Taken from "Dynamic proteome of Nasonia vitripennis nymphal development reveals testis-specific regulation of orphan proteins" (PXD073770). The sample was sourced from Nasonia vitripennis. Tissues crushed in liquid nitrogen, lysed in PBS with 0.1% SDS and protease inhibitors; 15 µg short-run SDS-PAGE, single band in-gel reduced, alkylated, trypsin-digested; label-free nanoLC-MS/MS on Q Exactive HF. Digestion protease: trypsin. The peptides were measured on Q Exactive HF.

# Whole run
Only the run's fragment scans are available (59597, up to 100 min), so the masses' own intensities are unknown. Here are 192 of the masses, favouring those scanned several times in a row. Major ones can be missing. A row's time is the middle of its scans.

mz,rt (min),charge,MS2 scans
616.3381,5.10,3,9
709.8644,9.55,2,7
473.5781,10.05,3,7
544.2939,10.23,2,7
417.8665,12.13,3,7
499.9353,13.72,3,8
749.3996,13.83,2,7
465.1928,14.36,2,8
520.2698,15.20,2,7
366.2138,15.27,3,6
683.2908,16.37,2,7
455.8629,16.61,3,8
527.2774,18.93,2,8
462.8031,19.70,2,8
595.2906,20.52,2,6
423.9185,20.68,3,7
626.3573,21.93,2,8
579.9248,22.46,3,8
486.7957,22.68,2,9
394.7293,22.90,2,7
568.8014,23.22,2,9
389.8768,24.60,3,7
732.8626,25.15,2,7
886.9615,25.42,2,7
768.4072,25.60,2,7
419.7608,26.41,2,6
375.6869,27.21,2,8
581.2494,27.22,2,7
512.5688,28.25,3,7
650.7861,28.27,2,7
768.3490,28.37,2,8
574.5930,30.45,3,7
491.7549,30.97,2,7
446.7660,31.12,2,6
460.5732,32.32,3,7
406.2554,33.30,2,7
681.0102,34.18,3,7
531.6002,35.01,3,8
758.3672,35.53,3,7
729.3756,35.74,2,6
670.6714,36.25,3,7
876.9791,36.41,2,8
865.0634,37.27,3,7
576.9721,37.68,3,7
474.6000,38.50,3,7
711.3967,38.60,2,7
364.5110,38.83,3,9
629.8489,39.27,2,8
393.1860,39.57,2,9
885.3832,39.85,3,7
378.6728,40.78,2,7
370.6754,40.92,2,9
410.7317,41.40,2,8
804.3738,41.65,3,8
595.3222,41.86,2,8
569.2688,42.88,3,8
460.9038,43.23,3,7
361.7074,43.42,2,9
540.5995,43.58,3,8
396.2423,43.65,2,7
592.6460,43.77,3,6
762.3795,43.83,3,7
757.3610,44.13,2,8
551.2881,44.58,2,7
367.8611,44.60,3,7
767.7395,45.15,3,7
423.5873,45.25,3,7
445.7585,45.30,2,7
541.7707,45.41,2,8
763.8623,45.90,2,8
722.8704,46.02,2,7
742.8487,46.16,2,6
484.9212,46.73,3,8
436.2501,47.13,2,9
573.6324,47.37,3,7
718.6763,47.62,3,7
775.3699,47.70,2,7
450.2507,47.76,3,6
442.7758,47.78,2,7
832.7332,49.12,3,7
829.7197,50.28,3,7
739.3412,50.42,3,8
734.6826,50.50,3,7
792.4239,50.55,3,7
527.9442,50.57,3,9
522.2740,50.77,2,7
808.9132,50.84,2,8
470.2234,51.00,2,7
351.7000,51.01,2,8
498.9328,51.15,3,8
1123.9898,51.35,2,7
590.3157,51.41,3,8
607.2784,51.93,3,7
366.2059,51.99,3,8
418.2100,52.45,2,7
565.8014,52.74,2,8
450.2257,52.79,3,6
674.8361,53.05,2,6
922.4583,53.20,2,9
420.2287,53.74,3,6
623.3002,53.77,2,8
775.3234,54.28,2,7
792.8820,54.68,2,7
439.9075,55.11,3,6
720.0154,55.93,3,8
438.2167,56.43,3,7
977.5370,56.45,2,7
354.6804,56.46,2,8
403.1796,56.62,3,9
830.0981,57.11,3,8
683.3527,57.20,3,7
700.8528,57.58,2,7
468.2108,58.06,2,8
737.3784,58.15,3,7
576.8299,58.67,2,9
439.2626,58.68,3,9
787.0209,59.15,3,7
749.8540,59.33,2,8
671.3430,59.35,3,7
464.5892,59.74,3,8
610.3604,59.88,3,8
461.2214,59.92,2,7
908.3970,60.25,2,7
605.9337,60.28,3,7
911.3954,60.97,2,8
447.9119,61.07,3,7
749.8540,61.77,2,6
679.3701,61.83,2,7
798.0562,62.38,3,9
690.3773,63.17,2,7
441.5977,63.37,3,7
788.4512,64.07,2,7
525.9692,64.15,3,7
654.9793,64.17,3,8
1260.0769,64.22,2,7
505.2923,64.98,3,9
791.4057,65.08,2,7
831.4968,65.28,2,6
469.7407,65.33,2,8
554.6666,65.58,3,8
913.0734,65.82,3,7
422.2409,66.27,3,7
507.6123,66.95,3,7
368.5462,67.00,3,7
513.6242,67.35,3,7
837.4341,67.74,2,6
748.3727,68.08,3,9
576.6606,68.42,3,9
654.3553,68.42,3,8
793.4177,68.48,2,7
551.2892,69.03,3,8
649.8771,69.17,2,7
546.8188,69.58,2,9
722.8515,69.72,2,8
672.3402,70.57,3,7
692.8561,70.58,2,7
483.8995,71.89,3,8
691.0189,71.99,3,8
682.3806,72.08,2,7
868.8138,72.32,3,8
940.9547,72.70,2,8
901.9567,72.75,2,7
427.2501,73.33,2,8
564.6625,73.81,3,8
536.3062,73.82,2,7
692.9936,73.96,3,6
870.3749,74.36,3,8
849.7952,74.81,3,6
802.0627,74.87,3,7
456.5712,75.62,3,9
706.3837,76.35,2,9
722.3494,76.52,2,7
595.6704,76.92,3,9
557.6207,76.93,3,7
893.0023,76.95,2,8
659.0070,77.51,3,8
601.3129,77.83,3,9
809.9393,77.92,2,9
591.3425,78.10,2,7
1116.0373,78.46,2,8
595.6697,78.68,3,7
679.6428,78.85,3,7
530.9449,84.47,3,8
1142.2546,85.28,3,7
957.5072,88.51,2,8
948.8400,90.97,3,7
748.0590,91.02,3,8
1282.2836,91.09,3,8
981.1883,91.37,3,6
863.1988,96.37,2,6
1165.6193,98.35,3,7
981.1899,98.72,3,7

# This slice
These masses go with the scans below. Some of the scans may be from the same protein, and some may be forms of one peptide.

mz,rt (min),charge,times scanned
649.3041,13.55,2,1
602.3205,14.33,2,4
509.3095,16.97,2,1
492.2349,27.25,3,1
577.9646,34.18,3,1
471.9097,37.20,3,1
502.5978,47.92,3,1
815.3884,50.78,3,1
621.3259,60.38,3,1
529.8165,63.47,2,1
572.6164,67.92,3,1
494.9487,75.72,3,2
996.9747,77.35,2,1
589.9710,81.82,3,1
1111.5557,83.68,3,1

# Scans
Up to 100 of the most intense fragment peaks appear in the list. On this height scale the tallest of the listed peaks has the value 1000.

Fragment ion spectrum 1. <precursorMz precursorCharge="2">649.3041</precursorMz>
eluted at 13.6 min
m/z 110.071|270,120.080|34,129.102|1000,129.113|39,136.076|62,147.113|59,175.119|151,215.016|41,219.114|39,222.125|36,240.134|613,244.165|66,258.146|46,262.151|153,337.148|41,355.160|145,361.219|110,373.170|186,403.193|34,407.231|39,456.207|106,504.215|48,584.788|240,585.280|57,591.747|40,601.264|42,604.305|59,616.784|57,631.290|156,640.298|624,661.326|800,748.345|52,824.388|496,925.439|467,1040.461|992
Interpretation: EKDTYGNEVSR, 99%
Protein: Nuclear protein localization protein 4 homolog (A0A7M7TDU7)
Ions assigned: 175.12 is y1+, 262.15 is y2+, 361.22 is y3+, 604.31 is y5+, 661.33 is y6+, 824.39 is y7+, 925.44 is y8+, 1040.46 is y9+, 584.79 is y10++, 258.15 is b2+, 373.17 is b3+, 240.13 is b2-H2O+, 355.16 is b3-H2O+, 456.21 is b4-H2O+, 640.30 is p-H2O++, 129.11 is immonium R, 136.08 is immonium Y

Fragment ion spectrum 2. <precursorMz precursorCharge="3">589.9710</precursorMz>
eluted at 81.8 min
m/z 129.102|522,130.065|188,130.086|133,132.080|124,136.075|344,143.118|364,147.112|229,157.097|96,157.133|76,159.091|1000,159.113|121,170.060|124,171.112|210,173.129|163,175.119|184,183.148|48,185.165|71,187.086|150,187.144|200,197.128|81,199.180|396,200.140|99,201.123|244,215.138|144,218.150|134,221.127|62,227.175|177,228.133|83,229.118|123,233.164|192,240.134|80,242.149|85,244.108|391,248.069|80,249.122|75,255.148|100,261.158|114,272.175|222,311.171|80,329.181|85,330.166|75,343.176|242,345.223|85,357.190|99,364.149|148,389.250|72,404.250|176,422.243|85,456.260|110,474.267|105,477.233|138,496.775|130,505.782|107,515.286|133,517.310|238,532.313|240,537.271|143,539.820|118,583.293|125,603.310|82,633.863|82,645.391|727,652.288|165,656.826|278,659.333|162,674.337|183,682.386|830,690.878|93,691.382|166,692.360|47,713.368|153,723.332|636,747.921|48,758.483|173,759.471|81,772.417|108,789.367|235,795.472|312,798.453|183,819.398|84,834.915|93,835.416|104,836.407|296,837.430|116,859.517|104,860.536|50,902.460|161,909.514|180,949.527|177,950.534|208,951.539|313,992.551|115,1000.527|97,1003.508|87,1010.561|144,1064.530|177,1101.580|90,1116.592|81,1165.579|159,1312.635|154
Interpretation: VGWIFTDLIADDM[+15.9949]KK, 99%
Protein: Nuclear protein localization protein 4 homolog (A0A7M7TDU7)
Ions assigned: 147.11 is y1+, 422.24 is y3+, 537.27 is y4+, 652.29 is y5+, 723.33 is y6+, 836.41 is y7+, 1064.53 is y9+, 1165.58 is y10+, 583.29 is y10++, 1312.64 is y11+, 656.83 is y11++, 713.37 is y12++, 834.92 is y14++, 157.10 is b2+, 343.18 is b3+, 456.26 is b4+, 819.40 is b7+, 1116.59 is b10+, 130.09 is y1-NH3+, 659.33 is y6-CH4SO+, 772.42 is y7-CH4SO+, 1000.53 is y9-CH4SO+, 1101.58 is y10-CH4SO+, 129.10 is a2+, 330.17 is int TDL, 357.19 is int GWI, 364.15 is int FTD, 477.23 is int IFTD, 159.09 is immonium W, 835.42 is y14++ 13C
Apparently also in the isolation window: SLRPLDINTIIQSVAK (3+, m/z 590.01): 201.12 is b2+, 218.15 is y2+, 404.25 is y4+, 645.39 is y6+, 682.39 is b6+, 795.47 is b7+, 859.52 is y8+, 909.51 is b8+, 1010.56 is b9+

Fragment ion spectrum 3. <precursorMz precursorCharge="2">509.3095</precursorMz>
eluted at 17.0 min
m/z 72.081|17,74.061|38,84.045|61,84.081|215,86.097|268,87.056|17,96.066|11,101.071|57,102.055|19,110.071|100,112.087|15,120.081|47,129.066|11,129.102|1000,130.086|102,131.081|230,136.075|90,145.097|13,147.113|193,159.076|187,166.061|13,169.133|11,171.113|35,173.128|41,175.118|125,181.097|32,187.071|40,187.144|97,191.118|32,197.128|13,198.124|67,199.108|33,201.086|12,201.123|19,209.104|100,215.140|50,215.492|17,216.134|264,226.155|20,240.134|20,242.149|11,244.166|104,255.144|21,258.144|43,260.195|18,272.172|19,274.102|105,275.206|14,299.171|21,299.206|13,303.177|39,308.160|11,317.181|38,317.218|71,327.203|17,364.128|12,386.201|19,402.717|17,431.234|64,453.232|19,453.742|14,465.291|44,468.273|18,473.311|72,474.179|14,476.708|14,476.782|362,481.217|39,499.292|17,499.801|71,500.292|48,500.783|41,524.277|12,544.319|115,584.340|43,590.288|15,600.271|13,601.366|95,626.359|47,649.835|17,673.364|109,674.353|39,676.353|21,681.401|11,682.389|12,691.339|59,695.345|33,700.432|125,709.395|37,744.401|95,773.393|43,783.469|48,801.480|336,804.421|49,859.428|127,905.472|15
Interpretation: SKTVQGVGLK picked at isotope +1, 99%
Protein: Nuclear protein localization protein 4 homolog (A0A7M7TDU7)
Ions assigned: 147.11 is y1+, 260.20 is y2+, 317.22 is y3+, 473.31 is y5+, 601.37 is y6+, 700.43 is y7+, 801.48 is y8+, 465.29 is y9++, 216.13 is b2+, 317.18 is b3+, 129.10 is y1-H2O+, 130.09 is y1-NH3+, 299.21 is y3-H2O+, 584.34 is y6-NH3+, 783.47 is y8-H2O+, 198.12 is b2-H2O+, 199.11 is b2-NH3+, 299.17 is b3-H2O+, 682.39 is b7-H2O+, 499.80 is p-H2O++, 500.29 is p-NH3++, 327.20 is int GVGL, 386.20 is int TVQG, 72.08 is immonium V, 74.06 is immonium T, 84.05 is immonium Q-NH3, 84.08 is immonium K-NH3, 86.10 is immonium L/I, 101.07 is immonium Q

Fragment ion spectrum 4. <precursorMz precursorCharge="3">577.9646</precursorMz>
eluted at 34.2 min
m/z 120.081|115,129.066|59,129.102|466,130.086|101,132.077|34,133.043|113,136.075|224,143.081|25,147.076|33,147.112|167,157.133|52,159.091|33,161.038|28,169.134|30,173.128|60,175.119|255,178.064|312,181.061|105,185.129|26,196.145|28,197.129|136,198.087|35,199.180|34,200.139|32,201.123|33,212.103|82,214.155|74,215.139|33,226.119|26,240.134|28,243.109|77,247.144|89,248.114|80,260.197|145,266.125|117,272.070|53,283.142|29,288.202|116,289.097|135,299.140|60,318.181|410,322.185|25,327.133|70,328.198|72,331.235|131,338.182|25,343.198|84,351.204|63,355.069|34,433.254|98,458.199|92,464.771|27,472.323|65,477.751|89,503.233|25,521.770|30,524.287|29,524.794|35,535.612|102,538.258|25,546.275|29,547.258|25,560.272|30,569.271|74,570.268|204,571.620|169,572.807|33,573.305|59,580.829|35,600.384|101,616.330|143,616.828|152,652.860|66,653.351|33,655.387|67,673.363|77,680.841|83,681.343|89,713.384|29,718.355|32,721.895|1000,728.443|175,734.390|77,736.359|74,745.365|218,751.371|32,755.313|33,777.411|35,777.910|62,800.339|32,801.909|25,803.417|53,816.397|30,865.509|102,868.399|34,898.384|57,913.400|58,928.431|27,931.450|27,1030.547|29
Interpretation: C[+57.0215]QPNAITLNRQPYR picked at isotope +1, 85%
Protein: Nuclear protein localization protein 4 homolog (A0A7M7TDU7)
Ions assigned: 175.12 is y1+, 338.18 is y2+, 524.29 is y8++, 580.83 is y9++, 673.36 is y11++, 721.90 is y12++, 289.10 is b2+, 1030.55 is y8-NH3+, 713.38 is y12-NH3++, 777.41 is y13-NH3++, 272.07 is b2-NH3+, 133.04 is a1+, 571.62 is p-H2O+++, 283.14 is int PNA, 136.08 is immonium Y, 777.91 is y13-NH3++ 13C

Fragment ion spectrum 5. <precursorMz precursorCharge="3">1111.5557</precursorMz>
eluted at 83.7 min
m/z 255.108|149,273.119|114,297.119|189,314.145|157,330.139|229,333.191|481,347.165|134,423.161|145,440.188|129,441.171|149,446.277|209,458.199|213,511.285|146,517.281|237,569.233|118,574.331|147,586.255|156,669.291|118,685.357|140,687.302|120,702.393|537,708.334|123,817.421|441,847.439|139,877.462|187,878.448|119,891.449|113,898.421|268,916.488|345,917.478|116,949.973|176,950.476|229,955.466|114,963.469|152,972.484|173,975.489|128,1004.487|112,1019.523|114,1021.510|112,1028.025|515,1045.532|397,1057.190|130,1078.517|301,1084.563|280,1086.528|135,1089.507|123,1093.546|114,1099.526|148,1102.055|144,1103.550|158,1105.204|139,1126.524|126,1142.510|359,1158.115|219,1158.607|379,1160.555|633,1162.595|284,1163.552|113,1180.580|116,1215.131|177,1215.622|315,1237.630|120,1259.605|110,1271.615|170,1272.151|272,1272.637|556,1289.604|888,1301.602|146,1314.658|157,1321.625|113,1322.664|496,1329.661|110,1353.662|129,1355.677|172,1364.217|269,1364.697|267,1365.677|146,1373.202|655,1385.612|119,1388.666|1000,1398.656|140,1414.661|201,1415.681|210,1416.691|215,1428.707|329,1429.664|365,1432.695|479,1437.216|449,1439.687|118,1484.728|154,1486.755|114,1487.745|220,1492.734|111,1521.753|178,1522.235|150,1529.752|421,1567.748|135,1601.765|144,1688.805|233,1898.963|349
Interpretation: GSQGQQTTNNFLRPLSNVVEDEVDQQLWK picked at isotope +2, 99%
Protein: Nuclear protein localization protein 4 homolog (A0A7M7TDU7)
Ions assigned: 333.19 is y2+, 446.28 is y3+, 574.33 is y4+, 702.39 is y5+, 817.42 is y6+, 916.49 is y7+, 1045.53 is y8+, 1160.56 is y9+, 1289.60 is y10+, 1388.67 is y11+, 1487.75 is y12+, 1601.77 is y13+, 1688.81 is y14+, 1898.96 is y16+, 949.97 is y16++, 1028.03 is y17++, 1084.56 is y18++, 1158.12 is y19++, 1215.13 is y20++, 1272.15 is y21++, 1322.66 is y22++, 1373.20 is y23++, 1437.22 is y24++, 273.12 is b3+, 330.14 is b4+, 458.20 is b5+, 586.26 is b6+, 687.30 is b7+, 1432.70 is b13+, 1529.75 is b14+, 1021.51 is b19++, 685.36 is y5-NH3+, 1271.62 is y10-H2O+, 1019.52 is y17-NH3++, 1364.22 is y23-H2O++, 1364.70 is y23-NH3++, 1428.71 is y24-NH3++, 1492.73 is y25-NH3++, 255.11 is b3-H2O+, 440.19 is b5-H2O+, 441.17 is b5-NH3+, 569.23 is b6-NH3+, 669.29 is b7-H2O+, 1414.66 is b13-H2O+, 1415.68 is b13-NH3+, 708.33 is b13-NH3++, 963.47 is b18-NH3++, 1105.20 is p-NH3+++, 314.15 is int QGQ, 511.29 is int PLSNV, 950.48 is y16++ 13C, 1158.61 is y19++ 13C, 1416.69 is b13-NH3+ 13C

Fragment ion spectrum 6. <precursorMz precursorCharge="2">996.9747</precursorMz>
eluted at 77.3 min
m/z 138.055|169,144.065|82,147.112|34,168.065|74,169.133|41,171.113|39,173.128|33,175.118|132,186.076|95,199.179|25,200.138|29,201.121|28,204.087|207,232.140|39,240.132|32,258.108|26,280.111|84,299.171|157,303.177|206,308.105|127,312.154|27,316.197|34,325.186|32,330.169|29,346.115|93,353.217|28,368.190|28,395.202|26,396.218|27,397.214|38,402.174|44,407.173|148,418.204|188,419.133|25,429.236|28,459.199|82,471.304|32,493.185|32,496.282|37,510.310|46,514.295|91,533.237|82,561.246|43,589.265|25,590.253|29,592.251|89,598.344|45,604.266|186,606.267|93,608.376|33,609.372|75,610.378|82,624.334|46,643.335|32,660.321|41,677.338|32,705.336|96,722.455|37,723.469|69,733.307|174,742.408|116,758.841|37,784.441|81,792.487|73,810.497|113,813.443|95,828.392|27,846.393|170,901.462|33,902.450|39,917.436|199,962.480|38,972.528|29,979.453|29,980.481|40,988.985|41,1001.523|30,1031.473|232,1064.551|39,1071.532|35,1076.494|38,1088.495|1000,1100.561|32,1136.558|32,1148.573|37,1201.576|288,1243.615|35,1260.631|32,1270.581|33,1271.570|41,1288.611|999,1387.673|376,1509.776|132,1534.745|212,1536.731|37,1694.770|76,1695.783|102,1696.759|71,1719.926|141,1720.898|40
Interpretation: IGQC[+57.0215]FVSLGNALEADDAGR, 99%
Protein: Sorting nexin (100117499, A0A7M7G3E6)
Ions assigned: 175.12 is y1+, 232.14 is y2+, 303.18 is y3+, 418.20 is y4+, 533.24 is y5+, 604.27 is y6+, 733.31 is y7+, 846.39 is y8+, 917.44 is y9+, 1031.47 is y10+, 1088.50 is y11+, 1201.58 is y12+, 1288.61 is y13+, 1387.67 is y14+, 1534.75 is y15+, 1694.77 is y16+, 171.11 is b2+, 299.17 is b3+, 459.20 is b4+, 606.27 is b5+, 705.34 is b6+, 962.48 is b9+, 1260.63 is b12+, 828.39 is y8-H2O+, 1271.57 is y13-NH3+, 1243.62 is b12-NH3+, 677.34 is a6+, 173.13 is int SL-CO, 201.12 is int SL, 280.11 is int C[+57.0215]F-CO, 308.11 is int C[+57.0215]F, 346.12 is int GQC[+57.0215], 407.17 is int C[+57.0215]FV, 493.19 is int GQC[+57.0215]F, 1695.78 is y16+ 13C

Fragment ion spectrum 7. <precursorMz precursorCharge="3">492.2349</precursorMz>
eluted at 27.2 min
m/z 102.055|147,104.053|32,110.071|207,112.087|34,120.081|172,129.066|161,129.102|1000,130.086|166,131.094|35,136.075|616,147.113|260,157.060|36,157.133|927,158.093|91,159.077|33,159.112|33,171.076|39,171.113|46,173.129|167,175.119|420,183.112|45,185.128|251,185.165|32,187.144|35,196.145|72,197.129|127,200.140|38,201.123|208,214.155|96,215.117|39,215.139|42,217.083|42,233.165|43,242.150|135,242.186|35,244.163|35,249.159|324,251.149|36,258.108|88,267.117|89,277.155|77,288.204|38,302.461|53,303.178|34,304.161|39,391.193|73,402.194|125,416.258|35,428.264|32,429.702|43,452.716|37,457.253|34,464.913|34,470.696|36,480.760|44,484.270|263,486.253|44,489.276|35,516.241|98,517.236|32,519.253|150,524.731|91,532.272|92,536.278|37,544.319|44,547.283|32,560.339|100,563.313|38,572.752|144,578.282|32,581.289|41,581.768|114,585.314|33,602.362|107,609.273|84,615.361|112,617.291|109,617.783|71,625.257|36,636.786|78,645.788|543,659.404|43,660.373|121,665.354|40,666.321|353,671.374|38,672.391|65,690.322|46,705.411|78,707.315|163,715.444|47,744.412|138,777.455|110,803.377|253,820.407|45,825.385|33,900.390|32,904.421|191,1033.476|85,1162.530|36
Interpretation: ALGAEETHFQSER, 99%
Protein: Sorting nexin (100117499, A0A7M7G3E6)
Ions assigned: 175.12 is y1+, 304.16 is y2+, 391.19 is y3+, 519.25 is y4+, 666.32 is y5+, 803.38 is y6+, 402.19 is y6++, 904.42 is y7+, 452.72 is y7++, 1033.48 is y8+, 517.24 is y8++, 1162.53 is y9+, 581.77 is y9++, 645.79 is y11++, 185.13 is b2+, 242.15 is b3+, 158.09 is y1-NH3+, 572.75 is y9-H2O++, 636.79 is y11-H2O++, 157.13 is a2+, 214.16 is a3+, 129.07 is int GA, 171.11 is int LG, 217.08 is int SE, 258.11 is int GAE, 102.06 is immonium E, 110.07 is immonium H, 112.09 is immonium R-NH3, 120.08 is immonium F

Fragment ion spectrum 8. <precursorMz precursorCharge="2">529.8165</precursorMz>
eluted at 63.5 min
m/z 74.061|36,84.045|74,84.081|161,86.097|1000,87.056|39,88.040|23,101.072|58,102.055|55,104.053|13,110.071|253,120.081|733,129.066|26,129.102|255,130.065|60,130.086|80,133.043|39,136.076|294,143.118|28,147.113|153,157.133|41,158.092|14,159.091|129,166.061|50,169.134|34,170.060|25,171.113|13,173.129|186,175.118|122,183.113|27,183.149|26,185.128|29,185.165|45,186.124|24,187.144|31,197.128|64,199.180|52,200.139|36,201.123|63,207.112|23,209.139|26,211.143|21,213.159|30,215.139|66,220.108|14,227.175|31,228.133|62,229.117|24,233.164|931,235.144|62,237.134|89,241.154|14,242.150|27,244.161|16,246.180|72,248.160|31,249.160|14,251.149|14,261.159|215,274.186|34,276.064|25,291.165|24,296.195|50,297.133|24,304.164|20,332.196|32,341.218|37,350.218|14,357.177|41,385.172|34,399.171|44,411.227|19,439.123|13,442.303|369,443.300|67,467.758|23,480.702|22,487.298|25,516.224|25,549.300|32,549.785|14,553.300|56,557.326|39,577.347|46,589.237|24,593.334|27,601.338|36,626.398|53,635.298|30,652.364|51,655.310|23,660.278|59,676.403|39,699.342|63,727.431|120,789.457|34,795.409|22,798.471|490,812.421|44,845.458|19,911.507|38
Interpretation: FIAGLDPVVK, 98%
Protein: Sorting nexin (100117499, A0A7M7G3E6)
Ions assigned: 147.11 is y1+, 246.18 is y2+, 442.30 is y4+, 557.33 is y5+, 727.43 is y7+, 798.47 is y8+, 261.16 is b2+, 332.20 is b3+, 129.10 is y1-H2O+, 130.09 is y1-NH3+, 233.16 is a2+, 101.07 is int AG-CO, 129.07 is int AG, 143.12 is int GL-CO, 157.13 is int IA-CO, 169.13 is int PV-CO, 171.11 is int GL, 185.13 is int IA, 197.13 is int PV, 201.12 is int LD-CO, 229.12 is int LD, 242.15 is int IAG, 296.20 is int PVV, 357.18 is int AGLD, 84.08 is immonium K-NH3, 86.10 is immonium L/I, 88.04 is immonium D, 120.08 is immonium F

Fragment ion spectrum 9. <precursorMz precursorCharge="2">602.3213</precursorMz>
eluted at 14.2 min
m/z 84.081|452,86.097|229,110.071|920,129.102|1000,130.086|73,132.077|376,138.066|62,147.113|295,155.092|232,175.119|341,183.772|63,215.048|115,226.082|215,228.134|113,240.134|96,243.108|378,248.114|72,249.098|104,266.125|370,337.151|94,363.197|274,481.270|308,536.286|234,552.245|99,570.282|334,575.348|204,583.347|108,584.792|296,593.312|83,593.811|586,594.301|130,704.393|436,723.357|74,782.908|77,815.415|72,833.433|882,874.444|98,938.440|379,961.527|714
Interpretation: NQKEEIVSTR, 99%
Protein: Nuclear protein localization protein 4 homolog (A0A7M7TDU7)
Ions assigned: 175.12 is y1+, 363.20 is y3+, 575.35 is y5+, 704.39 is y6+, 833.43 is y7+, 961.53 is y8+, 481.27 is y8++, 243.11 is b2+, 815.42 is y7-H2O+, 536.29 is y9-H2O++, 226.08 is b2-NH3+, 593.31 is p-H2O++, 593.81 is p-NH3++, 84.08 is immonium K-NH3, 86.10 is immonium L/I

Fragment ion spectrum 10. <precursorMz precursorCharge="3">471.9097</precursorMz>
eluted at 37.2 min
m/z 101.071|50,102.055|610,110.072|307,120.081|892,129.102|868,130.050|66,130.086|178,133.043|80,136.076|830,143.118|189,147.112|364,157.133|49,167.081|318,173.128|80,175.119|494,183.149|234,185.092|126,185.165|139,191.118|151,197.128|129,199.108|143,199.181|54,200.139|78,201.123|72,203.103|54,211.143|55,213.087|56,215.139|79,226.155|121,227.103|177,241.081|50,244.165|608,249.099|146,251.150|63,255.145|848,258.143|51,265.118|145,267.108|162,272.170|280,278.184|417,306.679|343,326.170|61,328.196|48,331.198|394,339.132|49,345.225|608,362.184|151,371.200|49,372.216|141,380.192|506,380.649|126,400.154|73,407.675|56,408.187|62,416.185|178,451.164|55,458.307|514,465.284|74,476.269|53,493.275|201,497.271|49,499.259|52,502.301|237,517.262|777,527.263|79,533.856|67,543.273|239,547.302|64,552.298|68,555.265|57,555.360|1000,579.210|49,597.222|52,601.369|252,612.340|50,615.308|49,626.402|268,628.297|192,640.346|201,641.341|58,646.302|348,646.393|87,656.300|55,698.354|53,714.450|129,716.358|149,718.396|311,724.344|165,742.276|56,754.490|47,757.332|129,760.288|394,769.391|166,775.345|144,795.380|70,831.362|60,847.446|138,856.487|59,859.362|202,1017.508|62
Interpretation: YEQHSDVPLGIR, 99%
Protein: Nuclear protein localization protein 4 homolog (A0A7M7TDU7)
Ions assigned: 175.12 is y1+, 345.23 is y3+, 458.31 is y4+, 555.36 is y5+, 278.18 is y5++, 856.49 is y8+, 760.29 is b6+, 380.65 is b6++, 859.36 is b7+, 328.20 is y3-NH3+, 552.30 is y10-H2O++, 742.28 is b6-H2O+, 265.12 is a2+, 831.36 is a7+, 101.07 is immonium Q, 102.06 is immonium E, 110.07 is immonium H, 136.08 is immonium Y
Apparently also in the isolation window: LEHLFEEGESPK (3+, m/z 472.23): 147.11 is y1+, 244.17 is y2+, 331.20 is y3+, 380.19 is b3+, 493.28 is b4+, 517.26 is y5+, 640.35 is b5+, 646.30 is y6+, 769.39 is b6+, 775.35 is y7+

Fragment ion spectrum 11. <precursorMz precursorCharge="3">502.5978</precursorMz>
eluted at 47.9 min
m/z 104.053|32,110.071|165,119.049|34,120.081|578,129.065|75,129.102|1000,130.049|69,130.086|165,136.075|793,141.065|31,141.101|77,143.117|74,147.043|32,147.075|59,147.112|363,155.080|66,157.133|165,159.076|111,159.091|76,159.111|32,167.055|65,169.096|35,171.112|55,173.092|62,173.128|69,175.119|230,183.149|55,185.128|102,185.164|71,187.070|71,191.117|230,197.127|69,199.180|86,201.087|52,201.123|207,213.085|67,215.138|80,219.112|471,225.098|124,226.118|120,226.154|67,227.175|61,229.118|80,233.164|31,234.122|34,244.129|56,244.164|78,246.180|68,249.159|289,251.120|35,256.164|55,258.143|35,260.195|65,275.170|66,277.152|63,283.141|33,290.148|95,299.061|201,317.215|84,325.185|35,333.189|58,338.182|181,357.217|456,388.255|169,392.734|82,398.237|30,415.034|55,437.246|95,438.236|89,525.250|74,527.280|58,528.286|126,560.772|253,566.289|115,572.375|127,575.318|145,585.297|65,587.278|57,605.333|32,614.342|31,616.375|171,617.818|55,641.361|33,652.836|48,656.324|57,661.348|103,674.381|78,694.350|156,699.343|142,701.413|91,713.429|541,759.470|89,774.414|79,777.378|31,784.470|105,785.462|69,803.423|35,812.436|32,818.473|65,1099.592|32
Interpretation: SHLVEQINFYQK, 99%
Protein: Sorting nexin (100117499, A0A7M7G3E6)
Ions assigned: 147.11 is y1+, 275.17 is y2+, 438.24 is y3+, 585.30 is y4+, 699.34 is y5+, 812.44 is y6+, 225.10 is b2+, 338.18 is b3+, 437.25 is b4+, 566.29 is b5+, 694.35 is b6+, 129.10 is y1-H2O+, 130.09 is y1-NH3+, 258.14 is y2-NH3+, 110.07 is immonium H, 120.08 is immonium F, 136.08 is immonium Y
Apparently also in the isolation window: YIKPTAEEALAAVK (3+, m/z 501.95): 246.18 is y2+, 277.15 is b2+, 317.22 is y3+, 388.26 is y4+, 572.38 is y6+, 674.38 is b6+, 701.41 is y7+, 803.42 is b7+, 1099.59 is y11+

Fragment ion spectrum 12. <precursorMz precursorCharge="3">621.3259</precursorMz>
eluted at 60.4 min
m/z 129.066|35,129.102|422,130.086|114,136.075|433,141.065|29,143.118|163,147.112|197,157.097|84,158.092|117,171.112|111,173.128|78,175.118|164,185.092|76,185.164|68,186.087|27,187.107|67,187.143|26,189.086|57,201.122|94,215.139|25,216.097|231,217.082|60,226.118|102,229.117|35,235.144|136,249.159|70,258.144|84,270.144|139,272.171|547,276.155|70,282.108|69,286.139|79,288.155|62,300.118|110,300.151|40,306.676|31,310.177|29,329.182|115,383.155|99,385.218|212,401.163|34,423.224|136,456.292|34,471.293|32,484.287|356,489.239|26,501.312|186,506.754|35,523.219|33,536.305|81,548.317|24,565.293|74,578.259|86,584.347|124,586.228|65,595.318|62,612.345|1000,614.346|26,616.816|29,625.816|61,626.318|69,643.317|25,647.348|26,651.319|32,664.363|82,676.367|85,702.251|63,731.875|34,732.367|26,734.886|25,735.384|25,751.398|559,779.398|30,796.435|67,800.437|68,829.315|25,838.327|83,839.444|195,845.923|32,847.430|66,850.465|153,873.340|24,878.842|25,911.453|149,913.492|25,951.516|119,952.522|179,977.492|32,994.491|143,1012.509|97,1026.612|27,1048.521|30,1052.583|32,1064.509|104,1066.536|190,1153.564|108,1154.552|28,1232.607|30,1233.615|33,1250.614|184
Interpretation: RVEVQPSDTVSQLFEK, 99%
Protein: Nuclear protein localization protein 4 homolog (A0A7M7TDU7)
Ions assigned: 147.11 is y1+, 276.16 is y2+, 423.22 is y3+, 536.31 is y4+, 664.36 is y5+, 751.40 is y6+, 850.47 is y7+, 951.52 is y8+, 1066.54 is y9+, 1153.56 is y10+, 1250.61 is y11+, 625.82 is y11++, 385.22 is b3+, 484.29 is b4+, 612.35 is b5+, 306.68 is b5++, 796.44 is b7+, 911.45 is b8+, 1012.51 is b9+, 506.75 is b9++, 129.10 is y1-H2O+, 130.09 is y1-NH3+, 258.14 is y2-H2O+, 647.35 is y5-NH3+, 1048.52 is y9-H2O+, 1232.61 is y11-H2O+, 616.82 is y11-H2O++, 595.32 is b5-NH3+, 779.40 is b7-NH3+, 994.49 is b9-H2O+, 456.29 is a4+, 584.35 is a5+, 157.10 is int PS-CO, 173.13 is int TV-CO, 185.09 is int PS, 187.11 is int VS, 189.09 is int DT-CO, 201.12 is int TV, 216.10 is int SQ, 217.08 is int DT, 226.12 is int QP, 229.12 is int VE, 270.14 is int TVS-H2O, 282.11 is int PSD-H2O, 288.16 is int TVS, 300.12 is int PSD, 329.18 is int SQL, 401.16 is int PSDT, 626.32 is y11++ 13C, 1233.62 is y11-H2O+ 13C

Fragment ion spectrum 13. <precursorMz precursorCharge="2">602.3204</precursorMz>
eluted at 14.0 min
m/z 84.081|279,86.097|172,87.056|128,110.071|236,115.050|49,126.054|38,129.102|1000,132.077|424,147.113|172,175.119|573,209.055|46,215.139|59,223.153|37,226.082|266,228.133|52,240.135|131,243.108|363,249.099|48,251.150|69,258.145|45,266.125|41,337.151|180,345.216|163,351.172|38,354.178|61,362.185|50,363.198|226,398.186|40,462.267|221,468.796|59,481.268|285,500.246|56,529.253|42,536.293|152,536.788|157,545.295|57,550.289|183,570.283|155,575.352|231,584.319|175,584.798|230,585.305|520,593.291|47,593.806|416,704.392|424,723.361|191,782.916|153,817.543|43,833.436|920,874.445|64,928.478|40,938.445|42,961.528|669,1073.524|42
Same precursor as scan 9 and at about the same time. Shared peaks include scan 9's b2+, y1+, y3+, y5+, y6+, y7+, y8+ and y8++.
Interpretation: NQKEEIVSTR, 99%
Protein: Nuclear protein localization protein 4 homolog (A0A7M7TDU7)
Ions assigned: 175.12 is y1+, 363.20 is y3+, 462.27 is y4+, 575.35 is y5+, 704.39 is y6+, 833.44 is y7+, 961.53 is y8+, 481.27 is y8++, 545.30 is y9++, 243.11 is b2+, 500.25 is b4+, 928.48 is b8+, 536.29 is y9-H2O++, 536.79 is y9-NH3++, 226.08 is b2-NH3+, 354.18 is b3-NH3+, 87.06 is a1+, 593.81 is p-NH3++, 240.14 is int KE-H2O, 258.15 is int KE, 84.08 is immonium K-NH3, 86.10 is immonium L/I

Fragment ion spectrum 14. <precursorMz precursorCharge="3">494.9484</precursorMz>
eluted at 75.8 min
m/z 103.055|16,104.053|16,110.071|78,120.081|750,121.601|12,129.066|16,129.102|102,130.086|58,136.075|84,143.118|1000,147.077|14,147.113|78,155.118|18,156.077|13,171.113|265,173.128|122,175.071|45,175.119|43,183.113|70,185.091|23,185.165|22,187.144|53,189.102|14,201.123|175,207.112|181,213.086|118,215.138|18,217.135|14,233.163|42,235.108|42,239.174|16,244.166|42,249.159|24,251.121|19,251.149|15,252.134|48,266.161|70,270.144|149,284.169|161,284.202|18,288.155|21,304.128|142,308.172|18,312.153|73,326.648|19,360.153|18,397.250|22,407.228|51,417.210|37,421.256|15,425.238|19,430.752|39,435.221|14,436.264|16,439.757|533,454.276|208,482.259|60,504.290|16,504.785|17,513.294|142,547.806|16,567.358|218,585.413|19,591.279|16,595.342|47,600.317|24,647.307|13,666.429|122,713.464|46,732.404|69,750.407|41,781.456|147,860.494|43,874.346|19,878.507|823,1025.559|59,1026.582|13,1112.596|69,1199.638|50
Interpretation: GIISSFPDVIGIHK, 99%
Protein: Sorting nexin (100117499, A0A7M7G3E6)
Ions assigned: 147.11 is y1+, 284.17 is y2+, 397.25 is y3+, 454.28 is y4+, 567.36 is y5+, 666.43 is y6+, 781.46 is y7+, 878.51 is y8+, 439.76 is y8++, 1025.56 is y9+, 513.29 is y9++, 1112.60 is y10+, 1199.64 is y11+, 600.32 is y11++, 171.11 is b2+, 284.20 is b3+, 129.10 is y1-H2O+, 130.09 is y1-NH3+, 266.16 is y2-H2O+, 436.26 is y4-H2O+, 860.49 is y8-H2O+, 430.75 is y8-H2O++, 504.29 is y9-H2O++, 504.79 is y9-NH3++, 547.81 is y10-H2O++, 143.12 is a2+, 147.08 is int SS-CO, 173.13 is int IS-CO, 175.07 is int SS, 183.11 is int IS-H2O, 185.09 is int PD-CO, 201.12 is int IS, 207.11 is int SF-CO, 213.09 is int PD, 235.11 is int SF, 251.15 is int IH, 270.14 is int ISS-H2O, 288.16 is int ISS, 308.17 is int GIH, 312.15 is int PDV, 360.15 is int FPD, 421.26 is int IGIH, 425.24 is int PDVI, 435.22 is int ISSF, 482.26 is int PDVIG, 595.34 is int PDVIGI, 110.07 is immonium H, 120.08 is immonium F

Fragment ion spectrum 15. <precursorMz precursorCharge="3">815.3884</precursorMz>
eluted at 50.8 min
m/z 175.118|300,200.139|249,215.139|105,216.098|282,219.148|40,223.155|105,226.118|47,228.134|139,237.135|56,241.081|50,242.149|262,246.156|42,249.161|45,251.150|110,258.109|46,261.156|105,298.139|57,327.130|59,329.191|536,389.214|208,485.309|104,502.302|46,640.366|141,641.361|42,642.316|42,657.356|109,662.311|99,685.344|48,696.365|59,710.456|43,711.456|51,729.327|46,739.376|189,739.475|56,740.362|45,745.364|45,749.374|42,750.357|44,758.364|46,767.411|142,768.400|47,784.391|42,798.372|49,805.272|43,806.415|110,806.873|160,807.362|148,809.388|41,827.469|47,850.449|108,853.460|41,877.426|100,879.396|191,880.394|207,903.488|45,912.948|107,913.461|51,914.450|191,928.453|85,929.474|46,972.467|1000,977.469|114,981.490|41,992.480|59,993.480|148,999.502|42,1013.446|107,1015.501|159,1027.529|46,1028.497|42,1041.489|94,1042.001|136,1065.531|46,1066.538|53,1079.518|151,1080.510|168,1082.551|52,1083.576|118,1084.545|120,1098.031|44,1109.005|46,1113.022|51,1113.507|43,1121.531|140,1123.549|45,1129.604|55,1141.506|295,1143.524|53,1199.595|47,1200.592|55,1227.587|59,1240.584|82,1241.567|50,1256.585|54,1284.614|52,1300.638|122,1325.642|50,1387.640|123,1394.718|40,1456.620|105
Interpretation: NIESHFLSAQEC[+57.0215]IM[+15.9949]AGHIQNK picked at isotope +1, 90%
Protein: Nuclear protein localization protein 4 homolog (A0A7M7TDU7)
Ions assigned: 261.16 is y2+, 389.21 is y3+, 502.30 is y4+, 696.37 is y6+, 767.41 is y7+, 914.45 is y8+, 1027.53 is y9+, 758.36 is y13++, 228.13 is b2+, 928.45 is b8+, 999.50 is b9+, 1256.59 is b11+, 850.45 is y8-CH4SO+, 981.49 is b9-H2O+, 200.14 is a2+, 809.39 is p-NH3+++

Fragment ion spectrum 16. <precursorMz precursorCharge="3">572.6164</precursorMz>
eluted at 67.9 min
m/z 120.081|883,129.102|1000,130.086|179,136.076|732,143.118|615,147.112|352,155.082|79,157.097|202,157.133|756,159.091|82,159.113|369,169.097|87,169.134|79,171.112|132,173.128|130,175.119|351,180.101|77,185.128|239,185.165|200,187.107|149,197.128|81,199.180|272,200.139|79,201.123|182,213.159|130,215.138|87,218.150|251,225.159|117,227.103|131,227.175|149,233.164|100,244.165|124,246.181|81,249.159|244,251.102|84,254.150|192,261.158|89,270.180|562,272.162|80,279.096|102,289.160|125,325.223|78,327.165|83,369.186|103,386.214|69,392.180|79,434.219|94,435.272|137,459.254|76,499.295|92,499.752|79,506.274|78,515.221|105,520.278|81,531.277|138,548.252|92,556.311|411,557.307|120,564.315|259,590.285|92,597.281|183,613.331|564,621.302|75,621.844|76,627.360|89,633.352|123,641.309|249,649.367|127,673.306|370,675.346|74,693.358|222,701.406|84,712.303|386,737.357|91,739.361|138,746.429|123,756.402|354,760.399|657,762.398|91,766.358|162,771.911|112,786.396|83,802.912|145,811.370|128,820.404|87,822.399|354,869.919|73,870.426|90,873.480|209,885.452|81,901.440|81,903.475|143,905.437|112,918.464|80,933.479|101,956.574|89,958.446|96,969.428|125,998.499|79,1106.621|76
Interpretation: RTQLQEFVDYVC[+57.0215]R picked at isotope +2, 99%
Protein: Sorting nexin (100117499, A0A7M7G3E6)
Ions assigned: 175.12 is y1+, 434.22 is y3+, 597.28 is y4+, 712.30 is y5+, 811.37 is y6+, 958.45 is y7+, 386.21 is b3+, 499.30 is b4+, 627.36 is b5+, 756.40 is b6+, 903.48 is b7+, 369.19 is b3-NH3+, 739.36 is b6-NH3+, 885.45 is b7-H2O+, 120.08 is immonium F, 136.08 is immonium Y

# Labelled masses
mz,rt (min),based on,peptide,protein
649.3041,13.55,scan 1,EKDTYGNEVSR,Nuclear protein localization protein 4 homolog (A0A7M7TDU7)
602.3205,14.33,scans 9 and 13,NQKEEIVSTR,Nuclear protein localization protein 4 homolog (A0A7M7TDU7)
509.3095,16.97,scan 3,SKTVQGVGLK picked at isotope +1,Nuclear protein localization protein 4 homolog (A0A7M7TDU7)
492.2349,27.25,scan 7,ALGAEETHFQSER,Sorting nexin (A0A7M7G3E6)
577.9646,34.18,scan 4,C[+57.0215]QPNAITLNRQPYR picked at isotope +1,Nuclear protein localization protein 4 homolog (A0A7M7TDU7)
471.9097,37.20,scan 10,YEQHSDVPLGIR,Nuclear protein localization protein 4 homolog (A0A7M7TDU7)
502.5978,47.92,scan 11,SHLVEQINFYQK,Sorting nexin (A0A7M7G3E6)
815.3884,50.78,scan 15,NIESHFLSAQEC[+57.0215]IM[+15.9949]AGHIQNK picked at isotope +1,Nuclear protein localization protein 4 homolog (A0A7M7TDU7)
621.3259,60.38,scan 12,RVEVQPSDTVSQLFEK,Nuclear protein localization protein 4 homolog (A0A7M7TDU7)
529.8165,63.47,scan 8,FIAGLDPVVK,Sorting nexin (A0A7M7G3E6)
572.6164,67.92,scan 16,RTQLQEFVDYVC[+57.0215]R picked at isotope +2,Sorting nexin (A0A7M7G3E6)
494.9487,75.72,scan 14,GIISSFPDVIGIHK,Sorting nexin (A0A7M7G3E6)
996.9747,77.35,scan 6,IGQC[+57.0215]FVSLGNALEADDAGR,Sorting nexin (A0A7M7G3E6)
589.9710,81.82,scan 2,VGWIFTDLIADDM[+15.9949]KK,Nuclear protein localization protein 4 homolog (A0A7M7TDU7)
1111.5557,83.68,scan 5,GSQGQQTTNNFLRPLSNVVEDEVDQQLWK picked at isotope +2,Nuclear protein localization protein 4 homolog (A0A7M7TDU7)

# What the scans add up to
- Scans 1, 2, 3, 4, 5, 9, 10, 12, 13 and 15: 9 peptides of Nuclear protein localization protein 4 homolog (A0A7M7TDU7). These scans cover residues 19-34, 53-72, 114-142, 232-245, 280-291, 332-346, 354-374 and 452-462 of its 652 residues.
- Scans 6, 7, 8, 11, 14 and 16: 6 peptides of Sorting nexin (100117499, A0A7M7G3E6). These scans cover residues 268-280, 345-354, 378-396, 439-452, 488-500 and 510-521 of its 534 residues.